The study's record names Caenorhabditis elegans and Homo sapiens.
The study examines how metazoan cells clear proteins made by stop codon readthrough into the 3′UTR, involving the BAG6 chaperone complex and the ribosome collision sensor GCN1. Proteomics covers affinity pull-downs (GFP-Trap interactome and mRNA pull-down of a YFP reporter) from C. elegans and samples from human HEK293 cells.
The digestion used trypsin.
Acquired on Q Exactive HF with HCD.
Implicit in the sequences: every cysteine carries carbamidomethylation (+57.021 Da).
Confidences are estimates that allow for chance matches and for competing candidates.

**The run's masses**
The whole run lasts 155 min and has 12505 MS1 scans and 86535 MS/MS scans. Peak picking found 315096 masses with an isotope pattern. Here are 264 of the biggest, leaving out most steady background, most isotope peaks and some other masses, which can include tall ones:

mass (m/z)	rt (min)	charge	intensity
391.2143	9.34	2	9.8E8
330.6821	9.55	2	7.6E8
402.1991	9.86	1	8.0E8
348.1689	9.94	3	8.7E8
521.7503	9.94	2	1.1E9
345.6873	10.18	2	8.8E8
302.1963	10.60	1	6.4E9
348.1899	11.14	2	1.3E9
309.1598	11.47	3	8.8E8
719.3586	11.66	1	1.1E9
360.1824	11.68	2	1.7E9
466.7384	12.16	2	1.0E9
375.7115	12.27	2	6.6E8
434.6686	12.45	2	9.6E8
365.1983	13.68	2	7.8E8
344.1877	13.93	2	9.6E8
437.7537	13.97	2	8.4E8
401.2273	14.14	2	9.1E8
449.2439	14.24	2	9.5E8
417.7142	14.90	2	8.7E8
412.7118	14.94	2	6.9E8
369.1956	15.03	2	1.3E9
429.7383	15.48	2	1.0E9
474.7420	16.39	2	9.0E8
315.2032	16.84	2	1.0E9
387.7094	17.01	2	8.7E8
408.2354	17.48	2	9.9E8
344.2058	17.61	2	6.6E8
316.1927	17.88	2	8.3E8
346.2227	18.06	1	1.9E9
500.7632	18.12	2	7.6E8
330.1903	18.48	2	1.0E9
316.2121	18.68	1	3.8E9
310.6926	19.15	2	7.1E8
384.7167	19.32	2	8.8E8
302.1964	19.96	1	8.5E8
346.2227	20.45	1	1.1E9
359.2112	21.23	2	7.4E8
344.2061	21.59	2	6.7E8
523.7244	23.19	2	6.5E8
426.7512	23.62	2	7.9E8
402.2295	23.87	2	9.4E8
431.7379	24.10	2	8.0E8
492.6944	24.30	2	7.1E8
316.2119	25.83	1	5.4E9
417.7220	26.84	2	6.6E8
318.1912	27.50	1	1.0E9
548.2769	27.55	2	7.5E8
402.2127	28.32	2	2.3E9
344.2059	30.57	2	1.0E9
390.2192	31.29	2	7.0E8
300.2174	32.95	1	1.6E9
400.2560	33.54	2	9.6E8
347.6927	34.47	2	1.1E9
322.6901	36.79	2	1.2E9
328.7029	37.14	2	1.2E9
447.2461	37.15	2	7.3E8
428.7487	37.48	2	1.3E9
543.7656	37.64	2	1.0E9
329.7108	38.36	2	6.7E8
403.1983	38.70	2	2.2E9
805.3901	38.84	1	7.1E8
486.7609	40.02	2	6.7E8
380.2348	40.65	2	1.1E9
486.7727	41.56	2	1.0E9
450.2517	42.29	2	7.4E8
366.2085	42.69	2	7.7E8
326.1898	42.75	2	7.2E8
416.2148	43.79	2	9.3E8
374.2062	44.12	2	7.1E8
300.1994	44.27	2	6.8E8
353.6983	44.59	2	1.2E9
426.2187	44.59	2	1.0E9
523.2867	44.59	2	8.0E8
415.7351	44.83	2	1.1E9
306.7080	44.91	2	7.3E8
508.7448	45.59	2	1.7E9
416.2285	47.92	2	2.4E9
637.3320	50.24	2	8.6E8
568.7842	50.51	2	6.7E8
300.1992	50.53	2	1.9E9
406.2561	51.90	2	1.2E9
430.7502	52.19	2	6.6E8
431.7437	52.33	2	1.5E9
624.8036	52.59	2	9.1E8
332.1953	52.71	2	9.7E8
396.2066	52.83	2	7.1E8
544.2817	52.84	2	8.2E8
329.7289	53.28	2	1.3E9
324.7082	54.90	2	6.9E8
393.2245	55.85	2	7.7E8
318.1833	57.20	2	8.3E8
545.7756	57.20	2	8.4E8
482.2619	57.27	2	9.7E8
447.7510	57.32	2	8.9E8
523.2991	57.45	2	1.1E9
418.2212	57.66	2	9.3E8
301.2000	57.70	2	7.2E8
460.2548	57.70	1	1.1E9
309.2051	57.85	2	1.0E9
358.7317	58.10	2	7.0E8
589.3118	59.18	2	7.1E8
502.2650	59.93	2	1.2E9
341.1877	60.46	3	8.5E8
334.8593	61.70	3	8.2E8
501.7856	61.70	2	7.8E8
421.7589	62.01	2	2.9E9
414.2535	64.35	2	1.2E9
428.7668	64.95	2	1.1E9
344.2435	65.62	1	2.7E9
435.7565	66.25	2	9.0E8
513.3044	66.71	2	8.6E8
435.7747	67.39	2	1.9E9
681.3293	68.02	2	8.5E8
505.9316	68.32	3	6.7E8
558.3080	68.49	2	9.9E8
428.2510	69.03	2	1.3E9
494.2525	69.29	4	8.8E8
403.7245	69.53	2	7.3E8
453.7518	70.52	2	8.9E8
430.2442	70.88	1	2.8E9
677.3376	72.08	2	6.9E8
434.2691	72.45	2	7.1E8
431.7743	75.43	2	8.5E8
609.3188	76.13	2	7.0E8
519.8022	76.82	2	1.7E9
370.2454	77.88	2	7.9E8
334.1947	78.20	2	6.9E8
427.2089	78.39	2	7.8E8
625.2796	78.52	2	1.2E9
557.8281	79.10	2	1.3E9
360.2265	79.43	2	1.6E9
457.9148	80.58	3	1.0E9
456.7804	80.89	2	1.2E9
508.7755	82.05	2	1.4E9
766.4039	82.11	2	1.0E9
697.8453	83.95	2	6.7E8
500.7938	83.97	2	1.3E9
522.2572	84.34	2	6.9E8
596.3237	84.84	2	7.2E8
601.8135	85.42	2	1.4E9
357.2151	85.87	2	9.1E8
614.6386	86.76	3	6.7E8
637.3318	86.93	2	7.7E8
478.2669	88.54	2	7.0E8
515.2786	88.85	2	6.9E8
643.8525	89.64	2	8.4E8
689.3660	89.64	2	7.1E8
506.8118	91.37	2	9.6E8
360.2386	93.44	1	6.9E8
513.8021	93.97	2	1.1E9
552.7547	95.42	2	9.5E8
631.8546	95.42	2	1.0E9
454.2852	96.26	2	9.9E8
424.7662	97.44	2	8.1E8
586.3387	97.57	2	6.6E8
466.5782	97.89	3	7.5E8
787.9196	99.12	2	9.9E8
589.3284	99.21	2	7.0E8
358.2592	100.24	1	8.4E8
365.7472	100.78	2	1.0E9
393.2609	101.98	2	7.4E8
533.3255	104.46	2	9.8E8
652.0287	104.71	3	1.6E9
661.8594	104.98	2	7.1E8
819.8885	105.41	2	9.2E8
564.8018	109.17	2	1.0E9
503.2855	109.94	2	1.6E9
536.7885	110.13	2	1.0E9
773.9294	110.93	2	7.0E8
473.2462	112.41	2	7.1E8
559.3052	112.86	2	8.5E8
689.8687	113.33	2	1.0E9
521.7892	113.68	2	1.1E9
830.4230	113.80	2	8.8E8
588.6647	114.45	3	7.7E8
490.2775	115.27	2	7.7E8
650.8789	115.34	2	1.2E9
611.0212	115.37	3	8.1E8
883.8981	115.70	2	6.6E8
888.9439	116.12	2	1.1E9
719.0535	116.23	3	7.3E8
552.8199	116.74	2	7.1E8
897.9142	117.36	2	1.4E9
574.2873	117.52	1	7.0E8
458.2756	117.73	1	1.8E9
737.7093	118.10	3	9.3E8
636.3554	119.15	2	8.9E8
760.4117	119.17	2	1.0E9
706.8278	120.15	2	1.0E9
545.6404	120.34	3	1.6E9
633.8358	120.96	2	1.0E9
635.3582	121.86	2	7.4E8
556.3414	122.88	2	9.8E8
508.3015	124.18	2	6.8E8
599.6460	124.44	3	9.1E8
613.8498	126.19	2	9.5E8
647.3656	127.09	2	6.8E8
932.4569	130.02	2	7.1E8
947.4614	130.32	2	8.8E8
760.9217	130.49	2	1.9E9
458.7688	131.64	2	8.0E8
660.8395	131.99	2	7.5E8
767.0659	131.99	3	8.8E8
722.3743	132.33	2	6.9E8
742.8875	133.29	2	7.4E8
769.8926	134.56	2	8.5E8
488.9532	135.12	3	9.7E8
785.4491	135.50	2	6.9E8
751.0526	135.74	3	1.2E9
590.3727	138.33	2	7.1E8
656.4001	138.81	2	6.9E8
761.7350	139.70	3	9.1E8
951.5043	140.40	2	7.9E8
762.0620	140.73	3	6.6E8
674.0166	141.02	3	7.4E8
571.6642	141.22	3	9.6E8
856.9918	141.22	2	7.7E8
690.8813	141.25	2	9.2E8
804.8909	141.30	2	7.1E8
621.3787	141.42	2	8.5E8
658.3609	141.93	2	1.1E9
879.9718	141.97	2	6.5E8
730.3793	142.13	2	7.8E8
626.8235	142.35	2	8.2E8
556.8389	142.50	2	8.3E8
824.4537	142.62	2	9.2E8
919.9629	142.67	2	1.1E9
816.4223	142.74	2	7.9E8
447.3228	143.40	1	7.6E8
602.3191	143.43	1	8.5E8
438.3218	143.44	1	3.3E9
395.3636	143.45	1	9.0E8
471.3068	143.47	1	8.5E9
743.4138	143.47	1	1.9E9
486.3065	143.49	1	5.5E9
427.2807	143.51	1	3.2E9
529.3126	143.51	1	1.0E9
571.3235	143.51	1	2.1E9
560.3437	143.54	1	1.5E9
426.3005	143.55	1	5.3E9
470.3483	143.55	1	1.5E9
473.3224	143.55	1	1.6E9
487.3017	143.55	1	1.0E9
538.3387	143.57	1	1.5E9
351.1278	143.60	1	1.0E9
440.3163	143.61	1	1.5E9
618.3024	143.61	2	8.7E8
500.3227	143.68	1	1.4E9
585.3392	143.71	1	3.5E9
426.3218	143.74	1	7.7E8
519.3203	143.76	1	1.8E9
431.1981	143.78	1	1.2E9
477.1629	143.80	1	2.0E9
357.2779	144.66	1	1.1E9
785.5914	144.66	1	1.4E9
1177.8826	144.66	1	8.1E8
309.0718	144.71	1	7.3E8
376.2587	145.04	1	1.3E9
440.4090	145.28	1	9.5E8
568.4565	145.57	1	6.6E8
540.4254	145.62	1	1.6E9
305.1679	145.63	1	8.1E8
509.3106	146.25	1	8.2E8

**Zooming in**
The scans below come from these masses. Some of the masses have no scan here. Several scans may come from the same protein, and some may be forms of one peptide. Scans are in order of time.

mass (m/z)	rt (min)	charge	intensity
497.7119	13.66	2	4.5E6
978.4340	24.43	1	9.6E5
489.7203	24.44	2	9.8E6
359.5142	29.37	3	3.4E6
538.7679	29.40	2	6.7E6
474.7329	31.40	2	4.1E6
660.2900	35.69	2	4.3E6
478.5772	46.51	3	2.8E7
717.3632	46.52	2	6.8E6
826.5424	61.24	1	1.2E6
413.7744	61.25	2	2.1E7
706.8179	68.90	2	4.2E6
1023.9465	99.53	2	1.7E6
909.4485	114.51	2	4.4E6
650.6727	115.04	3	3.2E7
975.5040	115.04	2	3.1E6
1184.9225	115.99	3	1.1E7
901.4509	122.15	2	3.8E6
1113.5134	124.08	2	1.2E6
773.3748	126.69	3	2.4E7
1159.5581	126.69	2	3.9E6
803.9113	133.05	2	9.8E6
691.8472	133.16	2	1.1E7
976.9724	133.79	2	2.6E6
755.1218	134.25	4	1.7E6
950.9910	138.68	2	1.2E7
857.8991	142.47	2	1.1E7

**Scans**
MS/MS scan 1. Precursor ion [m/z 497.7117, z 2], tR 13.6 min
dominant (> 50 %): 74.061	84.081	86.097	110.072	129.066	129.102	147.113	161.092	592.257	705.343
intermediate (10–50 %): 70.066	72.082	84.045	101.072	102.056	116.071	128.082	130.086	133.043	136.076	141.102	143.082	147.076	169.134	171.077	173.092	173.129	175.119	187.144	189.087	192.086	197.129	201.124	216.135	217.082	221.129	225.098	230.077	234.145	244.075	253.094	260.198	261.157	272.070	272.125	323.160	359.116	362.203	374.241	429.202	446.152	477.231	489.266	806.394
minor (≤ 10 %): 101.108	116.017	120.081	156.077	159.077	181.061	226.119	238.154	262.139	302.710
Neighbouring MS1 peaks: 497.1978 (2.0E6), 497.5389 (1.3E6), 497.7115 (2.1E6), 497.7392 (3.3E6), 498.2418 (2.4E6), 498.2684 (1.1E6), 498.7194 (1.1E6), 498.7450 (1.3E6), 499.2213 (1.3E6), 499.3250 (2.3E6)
Fragment ions:
  84.045 imm(E-H2O)
  84.081 imm(K-NH3)
  86.097 imm(L/I)
  101.108 imm(K)
  102.056 a1+
  129.102 y1-H2O+
  130.086 y1-NH3+
  133.043 imm(C(cam))
  147.113 y1+
  260.198 y2+
  272.070 b2-H2O+
  374.241 y3+
  446.152 int SEDN
  489.266 y4+
  705.343 y6+
Likeliest peptide: ECSEDNLK
Certainty: 0.90

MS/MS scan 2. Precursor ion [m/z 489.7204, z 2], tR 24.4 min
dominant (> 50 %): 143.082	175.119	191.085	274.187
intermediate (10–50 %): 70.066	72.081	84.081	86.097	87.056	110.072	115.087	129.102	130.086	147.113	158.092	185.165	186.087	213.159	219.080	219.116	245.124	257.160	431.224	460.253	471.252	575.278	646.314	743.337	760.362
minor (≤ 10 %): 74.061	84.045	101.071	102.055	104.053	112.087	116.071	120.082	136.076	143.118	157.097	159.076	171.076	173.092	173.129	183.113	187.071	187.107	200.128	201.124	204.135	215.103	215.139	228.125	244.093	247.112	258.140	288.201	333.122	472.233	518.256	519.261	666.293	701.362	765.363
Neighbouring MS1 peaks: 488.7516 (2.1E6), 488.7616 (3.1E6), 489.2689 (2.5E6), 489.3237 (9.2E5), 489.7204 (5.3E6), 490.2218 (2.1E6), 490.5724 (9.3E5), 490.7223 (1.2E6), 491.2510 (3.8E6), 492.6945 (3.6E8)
Fragment ions:
  72.081 imm(V)
  87.056 imm(N)
  104.053 imm(M)
  112.087 imm(R-NH3)
  158.092 y1-NH3+
  175.119 y1+
  191.085 a2+
  219.080 b2+
  257.160 y2-NH3+
  274.187 y2+
  333.122 b3+
  460.253 y4+
  575.278 y5+
  646.314 y6+
  743.337 y7-NH3+
  760.362 y7+
Likeliest peptide: SMNADADVR
Certainty: 0.99

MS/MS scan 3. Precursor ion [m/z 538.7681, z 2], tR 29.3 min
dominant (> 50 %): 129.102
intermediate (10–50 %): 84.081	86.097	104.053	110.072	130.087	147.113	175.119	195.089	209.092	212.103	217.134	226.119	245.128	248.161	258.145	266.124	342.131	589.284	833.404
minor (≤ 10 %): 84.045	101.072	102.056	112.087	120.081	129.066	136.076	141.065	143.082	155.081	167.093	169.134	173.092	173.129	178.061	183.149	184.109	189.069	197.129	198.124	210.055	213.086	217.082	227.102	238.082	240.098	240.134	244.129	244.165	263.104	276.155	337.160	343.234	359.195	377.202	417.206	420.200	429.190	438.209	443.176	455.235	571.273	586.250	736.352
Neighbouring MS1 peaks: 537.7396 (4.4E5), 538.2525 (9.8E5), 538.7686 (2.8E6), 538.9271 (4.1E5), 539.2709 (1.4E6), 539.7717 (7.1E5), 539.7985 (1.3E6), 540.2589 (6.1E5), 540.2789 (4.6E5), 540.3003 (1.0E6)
Fragment ions:
  84.045 imm(E-H2O)
  84.081 imm(K-NH3)
  102.056 imm(E)
  120.081 imm(F)
  129.102 y1-H2O+
  130.087 y1-NH3+
  147.113 y1+
  226.119 b2-H2O+
  227.102 b2-NH3+
  244.129 b2+
  248.161 y2+
  342.131 int PDE
  359.195 y3-H2O+
  377.202 y3+
  417.206 y7++
  443.176 int PDET
  571.273 y5-H2O+
  586.250 int PFPDE
  589.284 y5+
  736.352 y6+
  833.404 y7+
Likeliest peptide: DKPFPDETK
Certainty: 0.95

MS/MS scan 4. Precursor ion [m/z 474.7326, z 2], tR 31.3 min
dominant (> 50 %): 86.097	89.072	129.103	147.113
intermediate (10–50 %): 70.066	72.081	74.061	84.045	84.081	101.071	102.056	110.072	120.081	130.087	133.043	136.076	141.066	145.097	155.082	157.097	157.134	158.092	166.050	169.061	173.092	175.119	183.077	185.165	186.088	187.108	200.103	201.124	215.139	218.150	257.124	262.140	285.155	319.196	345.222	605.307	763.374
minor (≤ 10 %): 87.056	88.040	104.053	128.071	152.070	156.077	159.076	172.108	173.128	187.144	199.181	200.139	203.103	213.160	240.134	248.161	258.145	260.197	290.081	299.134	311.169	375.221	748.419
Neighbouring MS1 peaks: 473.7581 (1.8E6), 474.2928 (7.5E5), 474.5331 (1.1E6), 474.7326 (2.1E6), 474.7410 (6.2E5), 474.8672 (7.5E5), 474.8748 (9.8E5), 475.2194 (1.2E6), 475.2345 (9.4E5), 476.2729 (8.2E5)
Fragment ions:
  84.045 imm(E-H2O)
  86.097 imm(L/I)
  87.056 imm(N)
  102.056 imm(E)
  104.053 imm(M)
  158.092 a2+
  169.061 b2-NH3+
  175.119 y1+
  186.088 b2+
  345.222 y3+
  605.307 y5+
  763.374 y7+
Likeliest peptide: ANSAMEGIR
Certainty: 0.90

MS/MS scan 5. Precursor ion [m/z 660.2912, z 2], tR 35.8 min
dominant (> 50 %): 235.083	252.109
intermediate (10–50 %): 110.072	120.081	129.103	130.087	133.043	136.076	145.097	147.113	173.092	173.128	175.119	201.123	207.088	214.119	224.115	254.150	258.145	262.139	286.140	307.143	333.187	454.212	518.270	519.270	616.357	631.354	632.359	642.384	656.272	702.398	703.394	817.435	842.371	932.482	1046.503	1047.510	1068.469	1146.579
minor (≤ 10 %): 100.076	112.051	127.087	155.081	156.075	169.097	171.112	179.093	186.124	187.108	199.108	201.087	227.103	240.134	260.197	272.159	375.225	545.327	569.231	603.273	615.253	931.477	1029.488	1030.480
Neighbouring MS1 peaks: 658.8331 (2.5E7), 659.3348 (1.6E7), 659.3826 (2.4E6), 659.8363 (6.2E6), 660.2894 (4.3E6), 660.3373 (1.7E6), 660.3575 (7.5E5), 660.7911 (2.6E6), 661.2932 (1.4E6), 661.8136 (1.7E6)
Fragment ions:
  110.072 imm(H)
  120.081 imm(F)
  129.103 y1-H2O+
  130.087 y1-NH3+
  133.043 imm(C(cam))
  147.113 y1+
  224.115 a2+
  235.083 b2-NH3+
  252.109 b2+
  307.143 y2+
  454.212 y3+
  656.272 y5+
  842.371 y7+
  1068.469 y9+
Likeliest peptide: NHPESVSDFCK
Certainty: 0.99

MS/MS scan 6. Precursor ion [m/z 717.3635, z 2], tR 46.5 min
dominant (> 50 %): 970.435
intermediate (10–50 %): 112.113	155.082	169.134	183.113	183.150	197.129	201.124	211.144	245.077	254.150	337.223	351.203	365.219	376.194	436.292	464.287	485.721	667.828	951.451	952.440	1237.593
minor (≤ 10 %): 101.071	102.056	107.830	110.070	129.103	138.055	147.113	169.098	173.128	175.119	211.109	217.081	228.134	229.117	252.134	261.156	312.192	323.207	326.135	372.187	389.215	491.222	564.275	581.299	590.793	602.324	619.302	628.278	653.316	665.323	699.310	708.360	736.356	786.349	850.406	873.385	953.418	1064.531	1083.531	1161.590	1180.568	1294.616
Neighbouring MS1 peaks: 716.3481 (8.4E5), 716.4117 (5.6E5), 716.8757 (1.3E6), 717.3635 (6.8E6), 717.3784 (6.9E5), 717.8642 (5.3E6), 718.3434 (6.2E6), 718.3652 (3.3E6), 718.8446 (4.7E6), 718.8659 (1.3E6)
Fragment ions:
  173.128 a2+
  175.119 y1+
  183.113 b2-H2O+
  201.124 b2+
  254.150 b3-H2O+
  312.192 int PIT
  351.203 b4-H2O+
  376.194 y3+
  464.287 b5-H2O+
  564.275 y5+
  581.299 y11++
  665.323 y6+
  708.360 precursor-NH3++
  736.356 y7+
  850.406 y8+
  951.451 y9+
  1064.531 y10+
  1161.590 y11+
Likeliest peptide: VTAPITNATSTNSR via the M+1 peak
Certainty: 0.90

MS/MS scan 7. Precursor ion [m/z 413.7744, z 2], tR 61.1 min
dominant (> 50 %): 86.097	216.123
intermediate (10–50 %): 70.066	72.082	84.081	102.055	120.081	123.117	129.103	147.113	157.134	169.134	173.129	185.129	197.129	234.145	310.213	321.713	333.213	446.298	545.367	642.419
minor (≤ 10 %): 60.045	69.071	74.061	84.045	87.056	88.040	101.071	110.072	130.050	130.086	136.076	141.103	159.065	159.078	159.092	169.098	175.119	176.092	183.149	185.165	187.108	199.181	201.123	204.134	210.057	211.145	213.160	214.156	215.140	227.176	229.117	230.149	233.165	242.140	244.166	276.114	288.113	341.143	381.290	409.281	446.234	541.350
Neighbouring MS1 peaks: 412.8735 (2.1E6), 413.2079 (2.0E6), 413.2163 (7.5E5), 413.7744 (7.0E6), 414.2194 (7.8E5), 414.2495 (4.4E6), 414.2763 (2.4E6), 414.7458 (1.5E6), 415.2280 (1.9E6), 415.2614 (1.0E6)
Fragment ions:
  60.045 imm(S)
  70.066 imm(P)
  72.082 imm(V)
  84.081 imm(K-NH3)
  86.097 imm(L/I)
  129.103 y1-H2O+
  130.086 y1-NH3+
  141.103 int AP-CO
  147.113 y1+
  157.134 a2+
  169.098 int AP
  169.134 int PV-CO
  185.129 b2+
  185.165 int VI-CO
  187.108 int VS
  197.129 int PV
  213.160 int VI
  215.140 y4-NH3++
  234.145 y2+
  310.213 int PVI
  321.713 y6++
  333.213 y3+
  409.281 int PVIV
  446.298 y4+
  545.367 y5+
  642.419 y6+
Likeliest peptide: LAPVIVSK
Certainty: 0.99

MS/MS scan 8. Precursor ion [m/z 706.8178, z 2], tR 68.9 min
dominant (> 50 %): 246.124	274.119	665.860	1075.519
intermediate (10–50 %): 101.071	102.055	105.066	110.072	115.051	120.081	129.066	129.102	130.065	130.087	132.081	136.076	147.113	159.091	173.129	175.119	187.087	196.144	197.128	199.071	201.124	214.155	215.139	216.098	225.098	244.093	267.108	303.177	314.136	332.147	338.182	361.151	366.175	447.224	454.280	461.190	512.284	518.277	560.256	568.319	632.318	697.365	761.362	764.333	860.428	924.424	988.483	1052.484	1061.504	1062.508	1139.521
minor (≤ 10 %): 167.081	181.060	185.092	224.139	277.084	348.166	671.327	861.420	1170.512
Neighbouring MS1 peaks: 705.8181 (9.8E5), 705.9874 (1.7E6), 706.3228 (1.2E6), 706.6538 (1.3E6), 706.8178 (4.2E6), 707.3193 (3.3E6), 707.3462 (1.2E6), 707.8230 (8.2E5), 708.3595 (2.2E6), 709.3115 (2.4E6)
Fragment ions:
  101.071 imm(Q)
  102.055 imm(E)
  136.076 imm(Y)
  159.091 imm(W)
  175.119 y1+
  246.124 a2+
  274.119 b2+
  361.151 b3+
  454.280 y4-CH4SO+
  518.277 y4+
  568.319 y5-CH4SO+
  632.318 y5+
  697.365 y6-CH4SO+
  761.362 y6+
  860.428 y7-CH4SO+
  924.424 y7+
  988.483 y8-CH4SO+
  1052.484 y8+
  1075.519 y9-CH4SO+
  1139.521 y9+
Likeliest peptide: SWSQYENPM[Oxidation]VR
Certainty: 0.99

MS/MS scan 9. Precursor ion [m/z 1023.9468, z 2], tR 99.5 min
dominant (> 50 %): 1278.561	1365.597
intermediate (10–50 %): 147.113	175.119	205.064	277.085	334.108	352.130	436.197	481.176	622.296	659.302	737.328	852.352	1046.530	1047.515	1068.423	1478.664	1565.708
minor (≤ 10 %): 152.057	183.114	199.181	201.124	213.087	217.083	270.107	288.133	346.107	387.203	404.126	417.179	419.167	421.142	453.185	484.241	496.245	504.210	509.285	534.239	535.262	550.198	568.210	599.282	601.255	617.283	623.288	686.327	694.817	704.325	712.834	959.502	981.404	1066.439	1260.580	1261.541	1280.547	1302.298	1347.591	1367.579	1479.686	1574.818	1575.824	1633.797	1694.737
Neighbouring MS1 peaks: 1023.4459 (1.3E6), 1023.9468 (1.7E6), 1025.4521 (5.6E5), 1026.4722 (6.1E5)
Fragment ions:
  175.119 y1+
  183.114 int SL-H2O
  201.124 int SL
  205.064 int GM[Oxidation]
  217.083 int ES
  277.085 int M[Oxidation]E
  288.133 b3-CH4SO+
  334.108 int GM[Oxidation]E
  352.130 b3+
  417.179 b4-CH4SO+
  419.167 y3-NH3+
  436.197 y3+
  481.176 b4+
  504.210 b5-CH4SO+
  535.262 y4+
  550.198 b5-H2O+
  568.210 b5+
  622.296 y5+
  704.325 b7-CH4SO+
  737.328 y6+
  852.352 y7+
  981.404 y8+
  1068.423 y9+
  1261.541 y11-NH3+
  1278.561 y11+
  1347.591 y12-H2O+
  1365.597 y12+
  1478.664 y13+
  1565.708 y14+
  1694.737 y15+
Likeliest peptide: FGM[Oxidation]ESLSPISEDDSVTCR via the M+1 peak
Certainty: 0.99

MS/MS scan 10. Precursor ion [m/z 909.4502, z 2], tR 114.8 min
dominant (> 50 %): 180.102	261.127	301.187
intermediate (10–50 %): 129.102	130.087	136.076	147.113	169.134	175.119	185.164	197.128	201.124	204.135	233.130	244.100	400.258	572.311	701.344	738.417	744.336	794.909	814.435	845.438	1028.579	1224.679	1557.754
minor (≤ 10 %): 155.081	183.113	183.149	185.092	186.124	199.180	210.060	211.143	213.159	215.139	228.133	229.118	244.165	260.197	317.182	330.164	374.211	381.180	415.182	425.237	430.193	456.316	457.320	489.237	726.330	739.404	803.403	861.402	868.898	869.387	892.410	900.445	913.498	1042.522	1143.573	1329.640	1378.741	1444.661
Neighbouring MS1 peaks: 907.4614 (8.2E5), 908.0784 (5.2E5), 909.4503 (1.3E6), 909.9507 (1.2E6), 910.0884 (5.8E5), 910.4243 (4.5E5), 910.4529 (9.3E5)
Fragment ions:
  129.102 y1-H2O+
  130.087 y1-NH3+
  147.113 y1+
  186.124 y2-H2O+
  197.128 b2-CH4SO+
  204.135 y2+
  233.130 a2+
  261.127 b2+
  301.187 y3+
  330.164 int TEV
  374.211 b3+
  400.258 y4+
  415.182 int IDGE
  425.237 b4-CH4SO+
  489.237 b4+
  572.311 y6+
  701.344 y7+
  814.435 y8+
  900.445 precursor-H2O++
  913.498 y9+
  1042.522 y10+
  1143.573 y11+
  1329.640 y13+
  1444.661 y14+
  1557.754 y15+
Likeliest peptide: IM[Oxidation]IDGETEVLEGDVPGK
Certainty: 0.99

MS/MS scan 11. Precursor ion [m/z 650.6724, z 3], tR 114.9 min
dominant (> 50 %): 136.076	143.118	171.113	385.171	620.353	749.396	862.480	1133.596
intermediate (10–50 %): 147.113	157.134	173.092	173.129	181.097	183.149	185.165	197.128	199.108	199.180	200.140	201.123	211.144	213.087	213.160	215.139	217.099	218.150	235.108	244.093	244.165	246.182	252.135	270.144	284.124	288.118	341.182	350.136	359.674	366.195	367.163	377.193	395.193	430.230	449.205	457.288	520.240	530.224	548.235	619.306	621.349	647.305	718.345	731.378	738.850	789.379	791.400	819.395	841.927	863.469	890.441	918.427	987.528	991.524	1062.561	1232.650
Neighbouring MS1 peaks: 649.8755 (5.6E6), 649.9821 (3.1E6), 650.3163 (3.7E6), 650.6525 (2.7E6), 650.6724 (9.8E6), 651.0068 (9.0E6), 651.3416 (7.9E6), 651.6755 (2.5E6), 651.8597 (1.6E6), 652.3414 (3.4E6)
Fragment ions:
  136.076 imm(Y)
  143.118 a2+
  147.113 y1+
  171.113 b2+
  173.092 int TA
  181.097 int PT-H2O
  197.128 int VP
  199.108 int PT
  244.165 y2+
  252.135 int PTA-H2O
  270.144 int PTA
  288.118 int TAD
  350.136 int ADY
  366.195 y6-H2O++
  377.193 int YGR
  385.171 int PTAD
  449.205 int ADYV
  457.288 y4+
  548.235 int PTADY
  620.353 y5+
  647.305 int PTADYV
  718.345 b7+
  731.378 y6-H2O+
  749.396 y6+
  791.400 y14++
  841.927 y15++
  862.480 y7+
  890.441 y16++
  991.524 y8+
  1062.561 y9+
  1133.596 y10+
Likeliest peptide: AVPTADYVAAEIEYGRPK
Certainty: 0.99

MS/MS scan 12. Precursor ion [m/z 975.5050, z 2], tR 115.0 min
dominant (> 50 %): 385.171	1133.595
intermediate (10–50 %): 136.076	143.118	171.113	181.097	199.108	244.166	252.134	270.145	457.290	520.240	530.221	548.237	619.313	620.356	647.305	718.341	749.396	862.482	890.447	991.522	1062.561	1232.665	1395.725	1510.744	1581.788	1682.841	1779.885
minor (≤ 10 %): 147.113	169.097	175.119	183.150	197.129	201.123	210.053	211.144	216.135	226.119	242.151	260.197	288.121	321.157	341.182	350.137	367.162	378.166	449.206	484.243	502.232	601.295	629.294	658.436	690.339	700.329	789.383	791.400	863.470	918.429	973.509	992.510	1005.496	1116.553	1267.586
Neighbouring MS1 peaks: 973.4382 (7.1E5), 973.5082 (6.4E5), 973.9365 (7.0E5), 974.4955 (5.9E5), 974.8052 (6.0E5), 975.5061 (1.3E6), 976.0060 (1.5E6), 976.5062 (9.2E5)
The same neutral mass as scan 11, in a different charge state and at about the same time. Recurring here: that scan's y5+, y6+, y7+, y8+, y9+, y10+, y14++ and y16++.
Fragment ions:
  136.076 imm(Y)
  143.118 a2+
  147.113 y1+
  171.113 b2+
  181.097 int PT-H2O
  197.129 int VP
  199.108 int PT
  242.151 int VAA
  244.166 y2+
  252.134 int PTA-H2O
  270.145 int PTA
  288.121 int TAD
  350.137 int ADY
  378.166 int DYV
  385.171 int PTAD
  449.206 int ADYV
  457.290 y4+
  548.237 int PTADY
  620.356 y5+
  647.305 int PTADYV
  700.329 b7-H2O+
  718.341 b7+
  749.396 y6+
  791.400 y14++
  862.482 y7+
  890.447 y16++
  973.509 y8-H2O+
  991.522 y8+
  1062.561 y9+
  1133.595 y10+
  1232.665 y11+
  1395.725 y12+
  1510.744 y13+
  1581.788 y14+
  1682.841 y15+
  1779.885 y16+
Likeliest peptide: AVPTADYVAAEIEYGRPK
Certainty: 0.99

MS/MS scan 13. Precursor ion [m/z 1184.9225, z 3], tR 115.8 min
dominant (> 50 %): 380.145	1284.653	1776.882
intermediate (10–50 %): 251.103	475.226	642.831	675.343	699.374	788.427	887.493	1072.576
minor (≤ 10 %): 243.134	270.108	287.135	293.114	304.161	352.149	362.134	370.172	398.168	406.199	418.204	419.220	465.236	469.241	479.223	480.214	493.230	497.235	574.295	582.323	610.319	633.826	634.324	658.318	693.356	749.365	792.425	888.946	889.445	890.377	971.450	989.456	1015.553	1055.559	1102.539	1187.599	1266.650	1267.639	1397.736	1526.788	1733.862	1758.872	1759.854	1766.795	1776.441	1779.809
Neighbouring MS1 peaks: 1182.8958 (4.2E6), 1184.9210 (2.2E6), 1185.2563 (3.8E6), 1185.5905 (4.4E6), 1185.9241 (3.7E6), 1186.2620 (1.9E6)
Fragment ions: nothing assigned
Likeliest peptide: no peptide assigned

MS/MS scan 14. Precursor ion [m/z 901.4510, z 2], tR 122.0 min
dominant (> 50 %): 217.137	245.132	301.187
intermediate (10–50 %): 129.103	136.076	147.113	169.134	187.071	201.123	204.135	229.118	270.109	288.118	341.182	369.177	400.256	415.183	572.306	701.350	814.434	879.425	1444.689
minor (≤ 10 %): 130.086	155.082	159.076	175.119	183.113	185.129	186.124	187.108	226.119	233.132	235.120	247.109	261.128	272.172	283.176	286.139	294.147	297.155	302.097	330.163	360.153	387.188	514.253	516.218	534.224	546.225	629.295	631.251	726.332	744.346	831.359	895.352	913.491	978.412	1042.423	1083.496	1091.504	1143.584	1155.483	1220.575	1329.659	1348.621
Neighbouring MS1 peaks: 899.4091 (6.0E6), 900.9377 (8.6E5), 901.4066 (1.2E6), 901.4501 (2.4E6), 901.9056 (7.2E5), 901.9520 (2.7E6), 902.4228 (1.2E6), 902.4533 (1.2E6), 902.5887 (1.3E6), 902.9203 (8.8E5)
Relative to scan 10, the neutral mass is about 16.00 Da lighter. Recurring here: scan 10's y4+, y6+, y7+, y8+, y9+, y11+, y13+ and y14+. Moved by the same mass: scan 10's b2+ to 245.132.
Fragment ions:
  129.103 y1-H2O+
  130.086 y1-NH3+
  147.113 y1+
  155.082 int PG
  159.076 int GE-CO
  186.124 y2-H2O+
  187.071 int GE
  187.108 y2-NH3+
  201.123 int ID-CO
  204.135 y2+
  217.137 a2+
  229.118 int ID
  245.132 b2+
  270.109 int GET-H2O
  283.176 y3-H2O+
  286.139 int IDG
  288.118 int GET
  301.187 y3+
  302.097 int DGE
  369.177 int GDVP
  400.256 y4+
  415.183 int IDGE
  572.306 y6+
  701.350 y7+
  814.434 y8+
  913.491 y9+
  1143.584 y11+
  1329.659 y13+
  1444.689 y14+
Likeliest peptide: IMIDGETEVLEGDVPGK
Certainty: 0.99

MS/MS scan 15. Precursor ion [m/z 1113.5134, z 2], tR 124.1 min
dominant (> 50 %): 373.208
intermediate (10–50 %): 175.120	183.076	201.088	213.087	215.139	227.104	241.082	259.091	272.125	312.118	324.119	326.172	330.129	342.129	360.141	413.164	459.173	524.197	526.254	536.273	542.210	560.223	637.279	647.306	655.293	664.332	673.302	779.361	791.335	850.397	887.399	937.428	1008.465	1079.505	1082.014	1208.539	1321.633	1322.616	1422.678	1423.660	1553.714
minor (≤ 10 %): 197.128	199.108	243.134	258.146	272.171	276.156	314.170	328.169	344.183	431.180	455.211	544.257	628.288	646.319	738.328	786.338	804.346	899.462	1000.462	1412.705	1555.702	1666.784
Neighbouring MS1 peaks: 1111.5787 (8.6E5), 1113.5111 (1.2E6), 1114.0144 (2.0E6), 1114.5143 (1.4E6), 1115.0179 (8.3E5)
Fragment ions:
  183.076 b2-H2O+
  197.128 int TL-H2O
  199.108 int PE-CO
  201.088 b2+
  215.139 int TL
  227.104 int PE
  241.082 int EE-H2O
  243.134 int LE
  258.146 y2-H2O+
  259.091 int EE
  272.125 int EAA
  276.156 y2+
  312.118 b3-H2O+
  314.170 int LEA
  326.172 int ETL-H2O
  330.129 b3+
  342.129 int EET-H2O
  344.183 int ETL
  360.141 int EET
  373.208 y3+
  431.180 a4+
  459.173 b4+
  536.273 y4+
  542.210 b5-H2O+
  560.223 b5+
  646.319 y5-H2O+
  647.306 y5-NH3+
  655.293 b6-H2O+
  664.332 y5+
  673.302 b6+
  779.361 y6+
  786.338 b7-H2O+
  804.346 b7+
  850.397 y7+
  937.428 y8+
  1000.462 b9-H2O+
  1008.465 y9+
  1079.505 y10+
  1208.539 y11+
  1321.633 y12+
  1422.678 y13+
  1553.714 y14+
Likeliest peptide: EAEETLMTLEAASADQYPEK
Certainty: 0.99

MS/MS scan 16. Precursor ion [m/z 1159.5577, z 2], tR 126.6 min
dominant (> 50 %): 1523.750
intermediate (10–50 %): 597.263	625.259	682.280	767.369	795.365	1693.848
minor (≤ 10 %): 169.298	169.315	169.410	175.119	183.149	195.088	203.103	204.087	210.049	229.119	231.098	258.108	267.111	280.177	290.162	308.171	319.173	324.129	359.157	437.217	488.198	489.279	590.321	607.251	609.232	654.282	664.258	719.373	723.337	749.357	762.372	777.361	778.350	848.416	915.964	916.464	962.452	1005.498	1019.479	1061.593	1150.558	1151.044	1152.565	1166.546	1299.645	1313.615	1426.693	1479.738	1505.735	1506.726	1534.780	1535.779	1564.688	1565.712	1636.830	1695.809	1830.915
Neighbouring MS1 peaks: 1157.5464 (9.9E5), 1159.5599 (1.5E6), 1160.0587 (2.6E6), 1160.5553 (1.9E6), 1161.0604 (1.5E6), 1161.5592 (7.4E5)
Fragment ions:
  175.119 y1+
  195.088 int HG
  203.103 a2+
  231.098 b2+
  258.108 int EQ
  267.111 int EH
  308.171 int HGI
  319.173 y3+
  324.129 int EHG
  359.157 b3+
  437.217 int EHGI
  488.198 b4+
  489.279 y5+
  590.321 y6+
  597.263 a5+
  607.251 b5-H2O+
  625.259 b5+
  654.282 a6+
  664.258 b6-H2O+
  682.280 b6+
  719.373 y7+
  762.372 y14++
  767.369 a7+
  777.361 b7-H2O+
  778.350 b7-NH3+
  795.365 b7+
  848.416 y8+
  915.964 y17++
  916.464 y17++ isotope
  962.452 y9+
  1005.498 b9+
  1019.479 y10+
  1150.558 precursor-H2O++
  1151.044 precursor-NH3++
  1152.565 b10+
  1166.546 y11+
  1299.645 b11+
  1313.615 y12+
  1426.693 y13+
  1505.735 y14-H2O+
  1506.726 y14-NH3+
  1523.750 y14+
  1636.830 y15+
  1693.848 y16+
  1830.915 y17+
Likeliest peptide: TEQEHGIPLFFGNEETAVGSR
Certainty: 0.99

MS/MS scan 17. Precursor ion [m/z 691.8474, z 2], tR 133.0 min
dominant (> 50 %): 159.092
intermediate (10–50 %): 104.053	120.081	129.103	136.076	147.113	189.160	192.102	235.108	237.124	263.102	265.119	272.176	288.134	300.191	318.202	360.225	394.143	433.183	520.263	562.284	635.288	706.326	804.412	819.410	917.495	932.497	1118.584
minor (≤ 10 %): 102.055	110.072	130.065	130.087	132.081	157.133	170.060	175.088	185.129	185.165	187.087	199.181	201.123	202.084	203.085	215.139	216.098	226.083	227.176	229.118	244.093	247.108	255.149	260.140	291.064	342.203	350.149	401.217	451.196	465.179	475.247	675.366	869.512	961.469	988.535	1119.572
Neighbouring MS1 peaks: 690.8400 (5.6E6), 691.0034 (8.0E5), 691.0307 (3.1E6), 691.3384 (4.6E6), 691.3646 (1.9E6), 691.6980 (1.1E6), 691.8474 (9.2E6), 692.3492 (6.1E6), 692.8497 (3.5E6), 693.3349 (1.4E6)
Fragment ions:
  102.055 imm(E)
  104.053 imm(M)
  120.081 imm(F)
  129.103 y1-H2O+
  130.087 y1-NH3+
  147.113 y1+
  235.108 a2+
  263.102 b2+
  360.225 y4+
  394.143 b3+
  465.179 b4+
  475.247 y5+
  562.284 y6+
  675.366 y7+
  804.412 y8+
  917.495 y9+
  988.535 y10+
  1119.572 y11+
Likeliest peptide: DFMALELSDGGVK via the M+1 peak
Certainty: 0.90

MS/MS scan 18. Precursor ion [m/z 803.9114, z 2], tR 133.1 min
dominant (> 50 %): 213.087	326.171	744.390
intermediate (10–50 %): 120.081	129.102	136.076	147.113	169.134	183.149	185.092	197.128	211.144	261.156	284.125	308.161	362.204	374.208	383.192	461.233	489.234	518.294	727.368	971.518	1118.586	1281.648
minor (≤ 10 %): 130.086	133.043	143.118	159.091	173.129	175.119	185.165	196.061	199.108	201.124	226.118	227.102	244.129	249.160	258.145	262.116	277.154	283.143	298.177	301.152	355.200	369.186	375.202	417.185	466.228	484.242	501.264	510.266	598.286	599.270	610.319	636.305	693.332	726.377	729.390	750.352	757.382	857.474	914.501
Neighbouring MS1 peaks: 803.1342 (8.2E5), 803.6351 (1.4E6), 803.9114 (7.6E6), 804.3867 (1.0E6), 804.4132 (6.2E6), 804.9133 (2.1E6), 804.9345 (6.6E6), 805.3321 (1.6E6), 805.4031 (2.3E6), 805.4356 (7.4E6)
Fragment ions:
  120.081 imm(F)
  129.102 y1-H2O+
  130.086 y1-NH3+
  136.076 imm(Y)
  147.113 y1+
  173.129 int VT-CO
  183.149 int PL-CO
  185.092 a2+
  199.108 int PE-CO
  201.124 int VT
  211.144 int PL
  213.087 b2+
  227.102 int PE
  244.129 y2-NH3+
  249.160 int LY-CO
  258.145 int GVT
  261.156 y2+
  277.154 int LY
  284.125 int PEG
  298.177 a3+
  308.161 b3-H2O+
  326.171 b3+
  362.204 y3+
  374.208 int PLY
  375.202 int FGGL
  383.192 int PEGV
  484.242 int PEGVT
  489.234 b4+
  501.264 y5-NH3+
  518.294 y5+
  598.286 int PEGVTN
  636.305 b5+
  693.332 b6+
  726.377 y7-H2O+
  727.368 y7-NH3+
  744.390 y7+
  750.352 b7+
  857.474 y8+
  914.501 y9+
  971.518 y10+
  1118.586 y11+
  1281.648 y12+
Likeliest peptide: DPLYFGGLPEGVTNK
Certainty: 0.99

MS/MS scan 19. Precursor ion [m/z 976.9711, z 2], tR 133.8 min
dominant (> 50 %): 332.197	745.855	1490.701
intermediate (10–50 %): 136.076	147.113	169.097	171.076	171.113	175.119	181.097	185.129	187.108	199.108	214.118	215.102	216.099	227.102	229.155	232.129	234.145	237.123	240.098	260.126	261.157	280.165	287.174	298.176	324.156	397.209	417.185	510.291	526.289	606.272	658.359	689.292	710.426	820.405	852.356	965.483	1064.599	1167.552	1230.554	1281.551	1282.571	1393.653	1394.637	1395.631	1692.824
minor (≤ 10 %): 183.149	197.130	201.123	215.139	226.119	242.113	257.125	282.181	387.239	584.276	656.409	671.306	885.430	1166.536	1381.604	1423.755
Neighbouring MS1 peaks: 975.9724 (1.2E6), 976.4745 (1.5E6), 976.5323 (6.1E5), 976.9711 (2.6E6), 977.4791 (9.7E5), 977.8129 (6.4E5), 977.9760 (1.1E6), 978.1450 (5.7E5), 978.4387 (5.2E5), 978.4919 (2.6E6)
Fragment ions:
  136.076 imm(Y)
  147.113 y1+
  185.129 b2+
  261.157 y2+
  324.156 int PPE
  332.197 b3+
  584.276 y10++
  606.272 y5+
  671.306 int PPEPSY
  745.855 y13++
  820.405 y7+
  1167.552 y10+
  1393.653 y12+
  1490.701 y13+
Likeliest peptide: LAFMPPEPSYTITEDNK
Certainty: 0.99

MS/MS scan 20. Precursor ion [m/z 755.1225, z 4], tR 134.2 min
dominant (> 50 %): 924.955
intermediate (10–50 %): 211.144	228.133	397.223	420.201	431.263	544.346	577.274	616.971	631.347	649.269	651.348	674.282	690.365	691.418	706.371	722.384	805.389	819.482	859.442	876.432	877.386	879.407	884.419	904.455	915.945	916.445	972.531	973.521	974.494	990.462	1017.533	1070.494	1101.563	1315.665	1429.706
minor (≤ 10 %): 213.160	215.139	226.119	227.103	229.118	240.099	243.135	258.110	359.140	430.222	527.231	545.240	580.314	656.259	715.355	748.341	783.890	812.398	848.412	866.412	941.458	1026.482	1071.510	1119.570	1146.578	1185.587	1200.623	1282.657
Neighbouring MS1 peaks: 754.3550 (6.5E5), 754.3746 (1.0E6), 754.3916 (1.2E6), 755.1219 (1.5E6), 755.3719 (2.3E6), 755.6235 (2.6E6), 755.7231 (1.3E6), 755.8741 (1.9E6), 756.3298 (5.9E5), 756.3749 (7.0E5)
Fragment ions:
  211.144 int PL
  215.139 int EL-CO
  226.119 int PGA
  227.103 int EP
  229.118 int VE
  243.135 int EL
  359.140 b3+
  397.223 int PLW
  420.201 int PGAGH
  430.222 y7++
  527.231 b5-H2O+
  545.240 b5+
  580.314 y4+
  616.971 y17+++
  651.348 y5+
  674.282 b6+
  715.355 y12++
  722.384 y6+
  783.890 y13++
  812.398 y14++
  859.442 y7+
  866.412 b8-H2O+
  876.432 y16++
  884.419 b8+
  915.945 y17-H2O++
  916.445 y17-NH3++
  924.955 y17++
  972.531 y8+
  974.494 y18++
  1070.494 b9+
  1071.510 b20-NH3++
  1101.563 y9+
  1200.623 y10+
  1315.665 y11+
  1429.706 y12+
Likeliest peptide: CPTSVEPLWVPGAGHNDVELHAAYLER
Certainty: 0.99

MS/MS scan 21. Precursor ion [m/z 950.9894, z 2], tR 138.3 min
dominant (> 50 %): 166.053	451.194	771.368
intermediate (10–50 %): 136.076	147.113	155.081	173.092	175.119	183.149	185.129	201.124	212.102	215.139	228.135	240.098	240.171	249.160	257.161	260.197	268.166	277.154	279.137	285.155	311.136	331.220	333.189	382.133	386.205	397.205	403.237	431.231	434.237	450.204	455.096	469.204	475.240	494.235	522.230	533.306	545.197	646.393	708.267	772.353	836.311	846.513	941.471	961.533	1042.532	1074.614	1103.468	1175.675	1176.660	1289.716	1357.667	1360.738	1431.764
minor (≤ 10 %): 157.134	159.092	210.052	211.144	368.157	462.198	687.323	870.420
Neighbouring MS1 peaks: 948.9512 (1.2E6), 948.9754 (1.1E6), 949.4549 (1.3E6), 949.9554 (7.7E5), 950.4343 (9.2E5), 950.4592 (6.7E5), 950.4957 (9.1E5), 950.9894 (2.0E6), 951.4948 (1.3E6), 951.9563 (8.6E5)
Fragment ions:
  136.076 imm(Y)
  147.113 y1+
  155.081 b2+
  240.171 a3+
  268.166 b3+
  397.205 y3+
  403.237 a4+
  431.231 b4+
  462.198 int PYNS
  771.368 y6+
  941.471 y8+
  1042.532 y9+
  1357.667 y12+
Likeliest peptide: GPIYIDSITAVPYNSYK
Certainty: 0.99

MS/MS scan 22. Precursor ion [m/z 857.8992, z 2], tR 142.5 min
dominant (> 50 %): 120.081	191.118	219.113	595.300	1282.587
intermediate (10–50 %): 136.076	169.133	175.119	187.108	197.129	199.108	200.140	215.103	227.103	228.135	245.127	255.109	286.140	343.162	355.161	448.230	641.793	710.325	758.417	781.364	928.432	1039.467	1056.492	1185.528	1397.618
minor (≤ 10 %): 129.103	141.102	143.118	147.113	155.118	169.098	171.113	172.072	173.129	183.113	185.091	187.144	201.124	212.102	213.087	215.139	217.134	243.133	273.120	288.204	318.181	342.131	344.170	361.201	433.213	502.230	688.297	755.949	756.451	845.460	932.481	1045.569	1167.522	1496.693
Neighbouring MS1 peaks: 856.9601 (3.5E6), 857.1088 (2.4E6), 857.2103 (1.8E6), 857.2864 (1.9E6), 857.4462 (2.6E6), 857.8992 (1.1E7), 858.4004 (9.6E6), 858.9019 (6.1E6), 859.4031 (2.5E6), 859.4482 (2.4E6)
Fragment ions:
  120.081 imm(F)
  143.118 int AV-CO
  171.113 int AV
  175.119 y1+
  185.091 int DP-CO
  187.108 int VD-CO
  191.118 a2+
  199.108 int PE-CO
  213.087 int DP
  215.103 int VD
  219.113 b2+
  227.103 int PE
  286.140 int AVD
  318.181 b3+
  342.131 int DPE
  344.170 y2-NH3+
  355.161 int PEQ
  361.201 y2+
  433.213 b4+
  448.230 y3+
  502.230 int PEQF
  595.300 y4+
  641.793 y10++
  688.297 int PEQFAD
  710.325 y5+
  781.364 y6+
  928.432 y7+
  1039.467 y8-NH3+
  1056.492 y8+
  1167.522 y9-H2O+
  1185.528 y9+
  1282.587 y10+
  1397.618 y11+
  1496.693 y12+
Likeliest peptide: FAVDPEQFADFSWR
Certainty: 0.99

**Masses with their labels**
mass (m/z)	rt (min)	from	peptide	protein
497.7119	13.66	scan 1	ECSEDNLK	epi-1
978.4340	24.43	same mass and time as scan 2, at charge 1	SMNADADVR	epi-1
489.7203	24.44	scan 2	SMNADADVR	epi-1
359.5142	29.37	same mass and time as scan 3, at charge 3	DKPFPDETK	epi-1
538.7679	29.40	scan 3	DKPFPDETK	epi-1
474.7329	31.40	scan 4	ANSAMEGIR	epi-1
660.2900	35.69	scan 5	NHPESVSDFCK	epi-1
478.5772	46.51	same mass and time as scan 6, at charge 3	VTAPITNATSTNSR via the M+1 peak	aho-3
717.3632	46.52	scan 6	VTAPITNATSTNSR via the M+1 peak	aho-3
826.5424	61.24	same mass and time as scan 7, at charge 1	LAPVIVSK	epi-1
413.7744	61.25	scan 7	LAPVIVSK	epi-1
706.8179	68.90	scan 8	SWSQYENPM[Oxidation]VR	epi-1
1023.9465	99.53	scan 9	FGM[Oxidation]ESLSPISEDDSVTCR via the M+1 peak	epi-1
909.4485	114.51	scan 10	IM[Oxidation]IDGETEVLEGDVPGK	epi-1
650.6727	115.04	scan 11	AVPTADYVAAEIEYGRPK	epi-1
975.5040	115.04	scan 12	AVPTADYVAAEIEYGRPK	epi-1
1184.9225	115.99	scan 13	unknown	-
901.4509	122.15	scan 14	IMIDGETEVLEGDVPGK	epi-1
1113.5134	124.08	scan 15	EAEETLMTLEAASADQYPEK	epi-1
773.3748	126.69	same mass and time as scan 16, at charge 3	TEQEHGIPLFFGNEETAVGSR	epi-1
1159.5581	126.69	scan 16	TEQEHGIPLFFGNEETAVGSR	epi-1
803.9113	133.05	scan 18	DPLYFGGLPEGVTNK	epi-1
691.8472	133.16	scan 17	DFMALELSDGGVK via the M+1 peak	epi-1
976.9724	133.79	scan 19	LAFMPPEPSYTITEDNK	aho-3
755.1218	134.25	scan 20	CPTSVEPLWVPGAGHNDVELHAAYLER	aho-3
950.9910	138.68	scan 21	GPIYIDSITAVPYNSYK	epi-1
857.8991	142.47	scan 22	FAVDPEQFADFSWR	epi-1

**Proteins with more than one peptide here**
- Scans 1, 2, 3, 4, 5, 7, 8, 9, 10, 11, 12, 14, 15, 16, 17, 18, 21 and 22: 16 peptides of Laminin-like protein epi-1 (epi-1, Q21313). These scans cover residues 86-96, 196-213, 871-884, 1346-1362, 1380-1398, 1692-1700, 2280-2299, 2521-2529, 2624-2632, 2644-2651, 2725-2763, 2943-2955, 2993-3009 and 3608-3622 of its 3672 residues.
- Scans 6, 19 and 20: 3 peptides of Alpha/beta hydrolase domain-containing protein aho-3 (aho-3, Q21221). These scans cover residues 50-66, 271-297 and 311-324 of its 332 residues.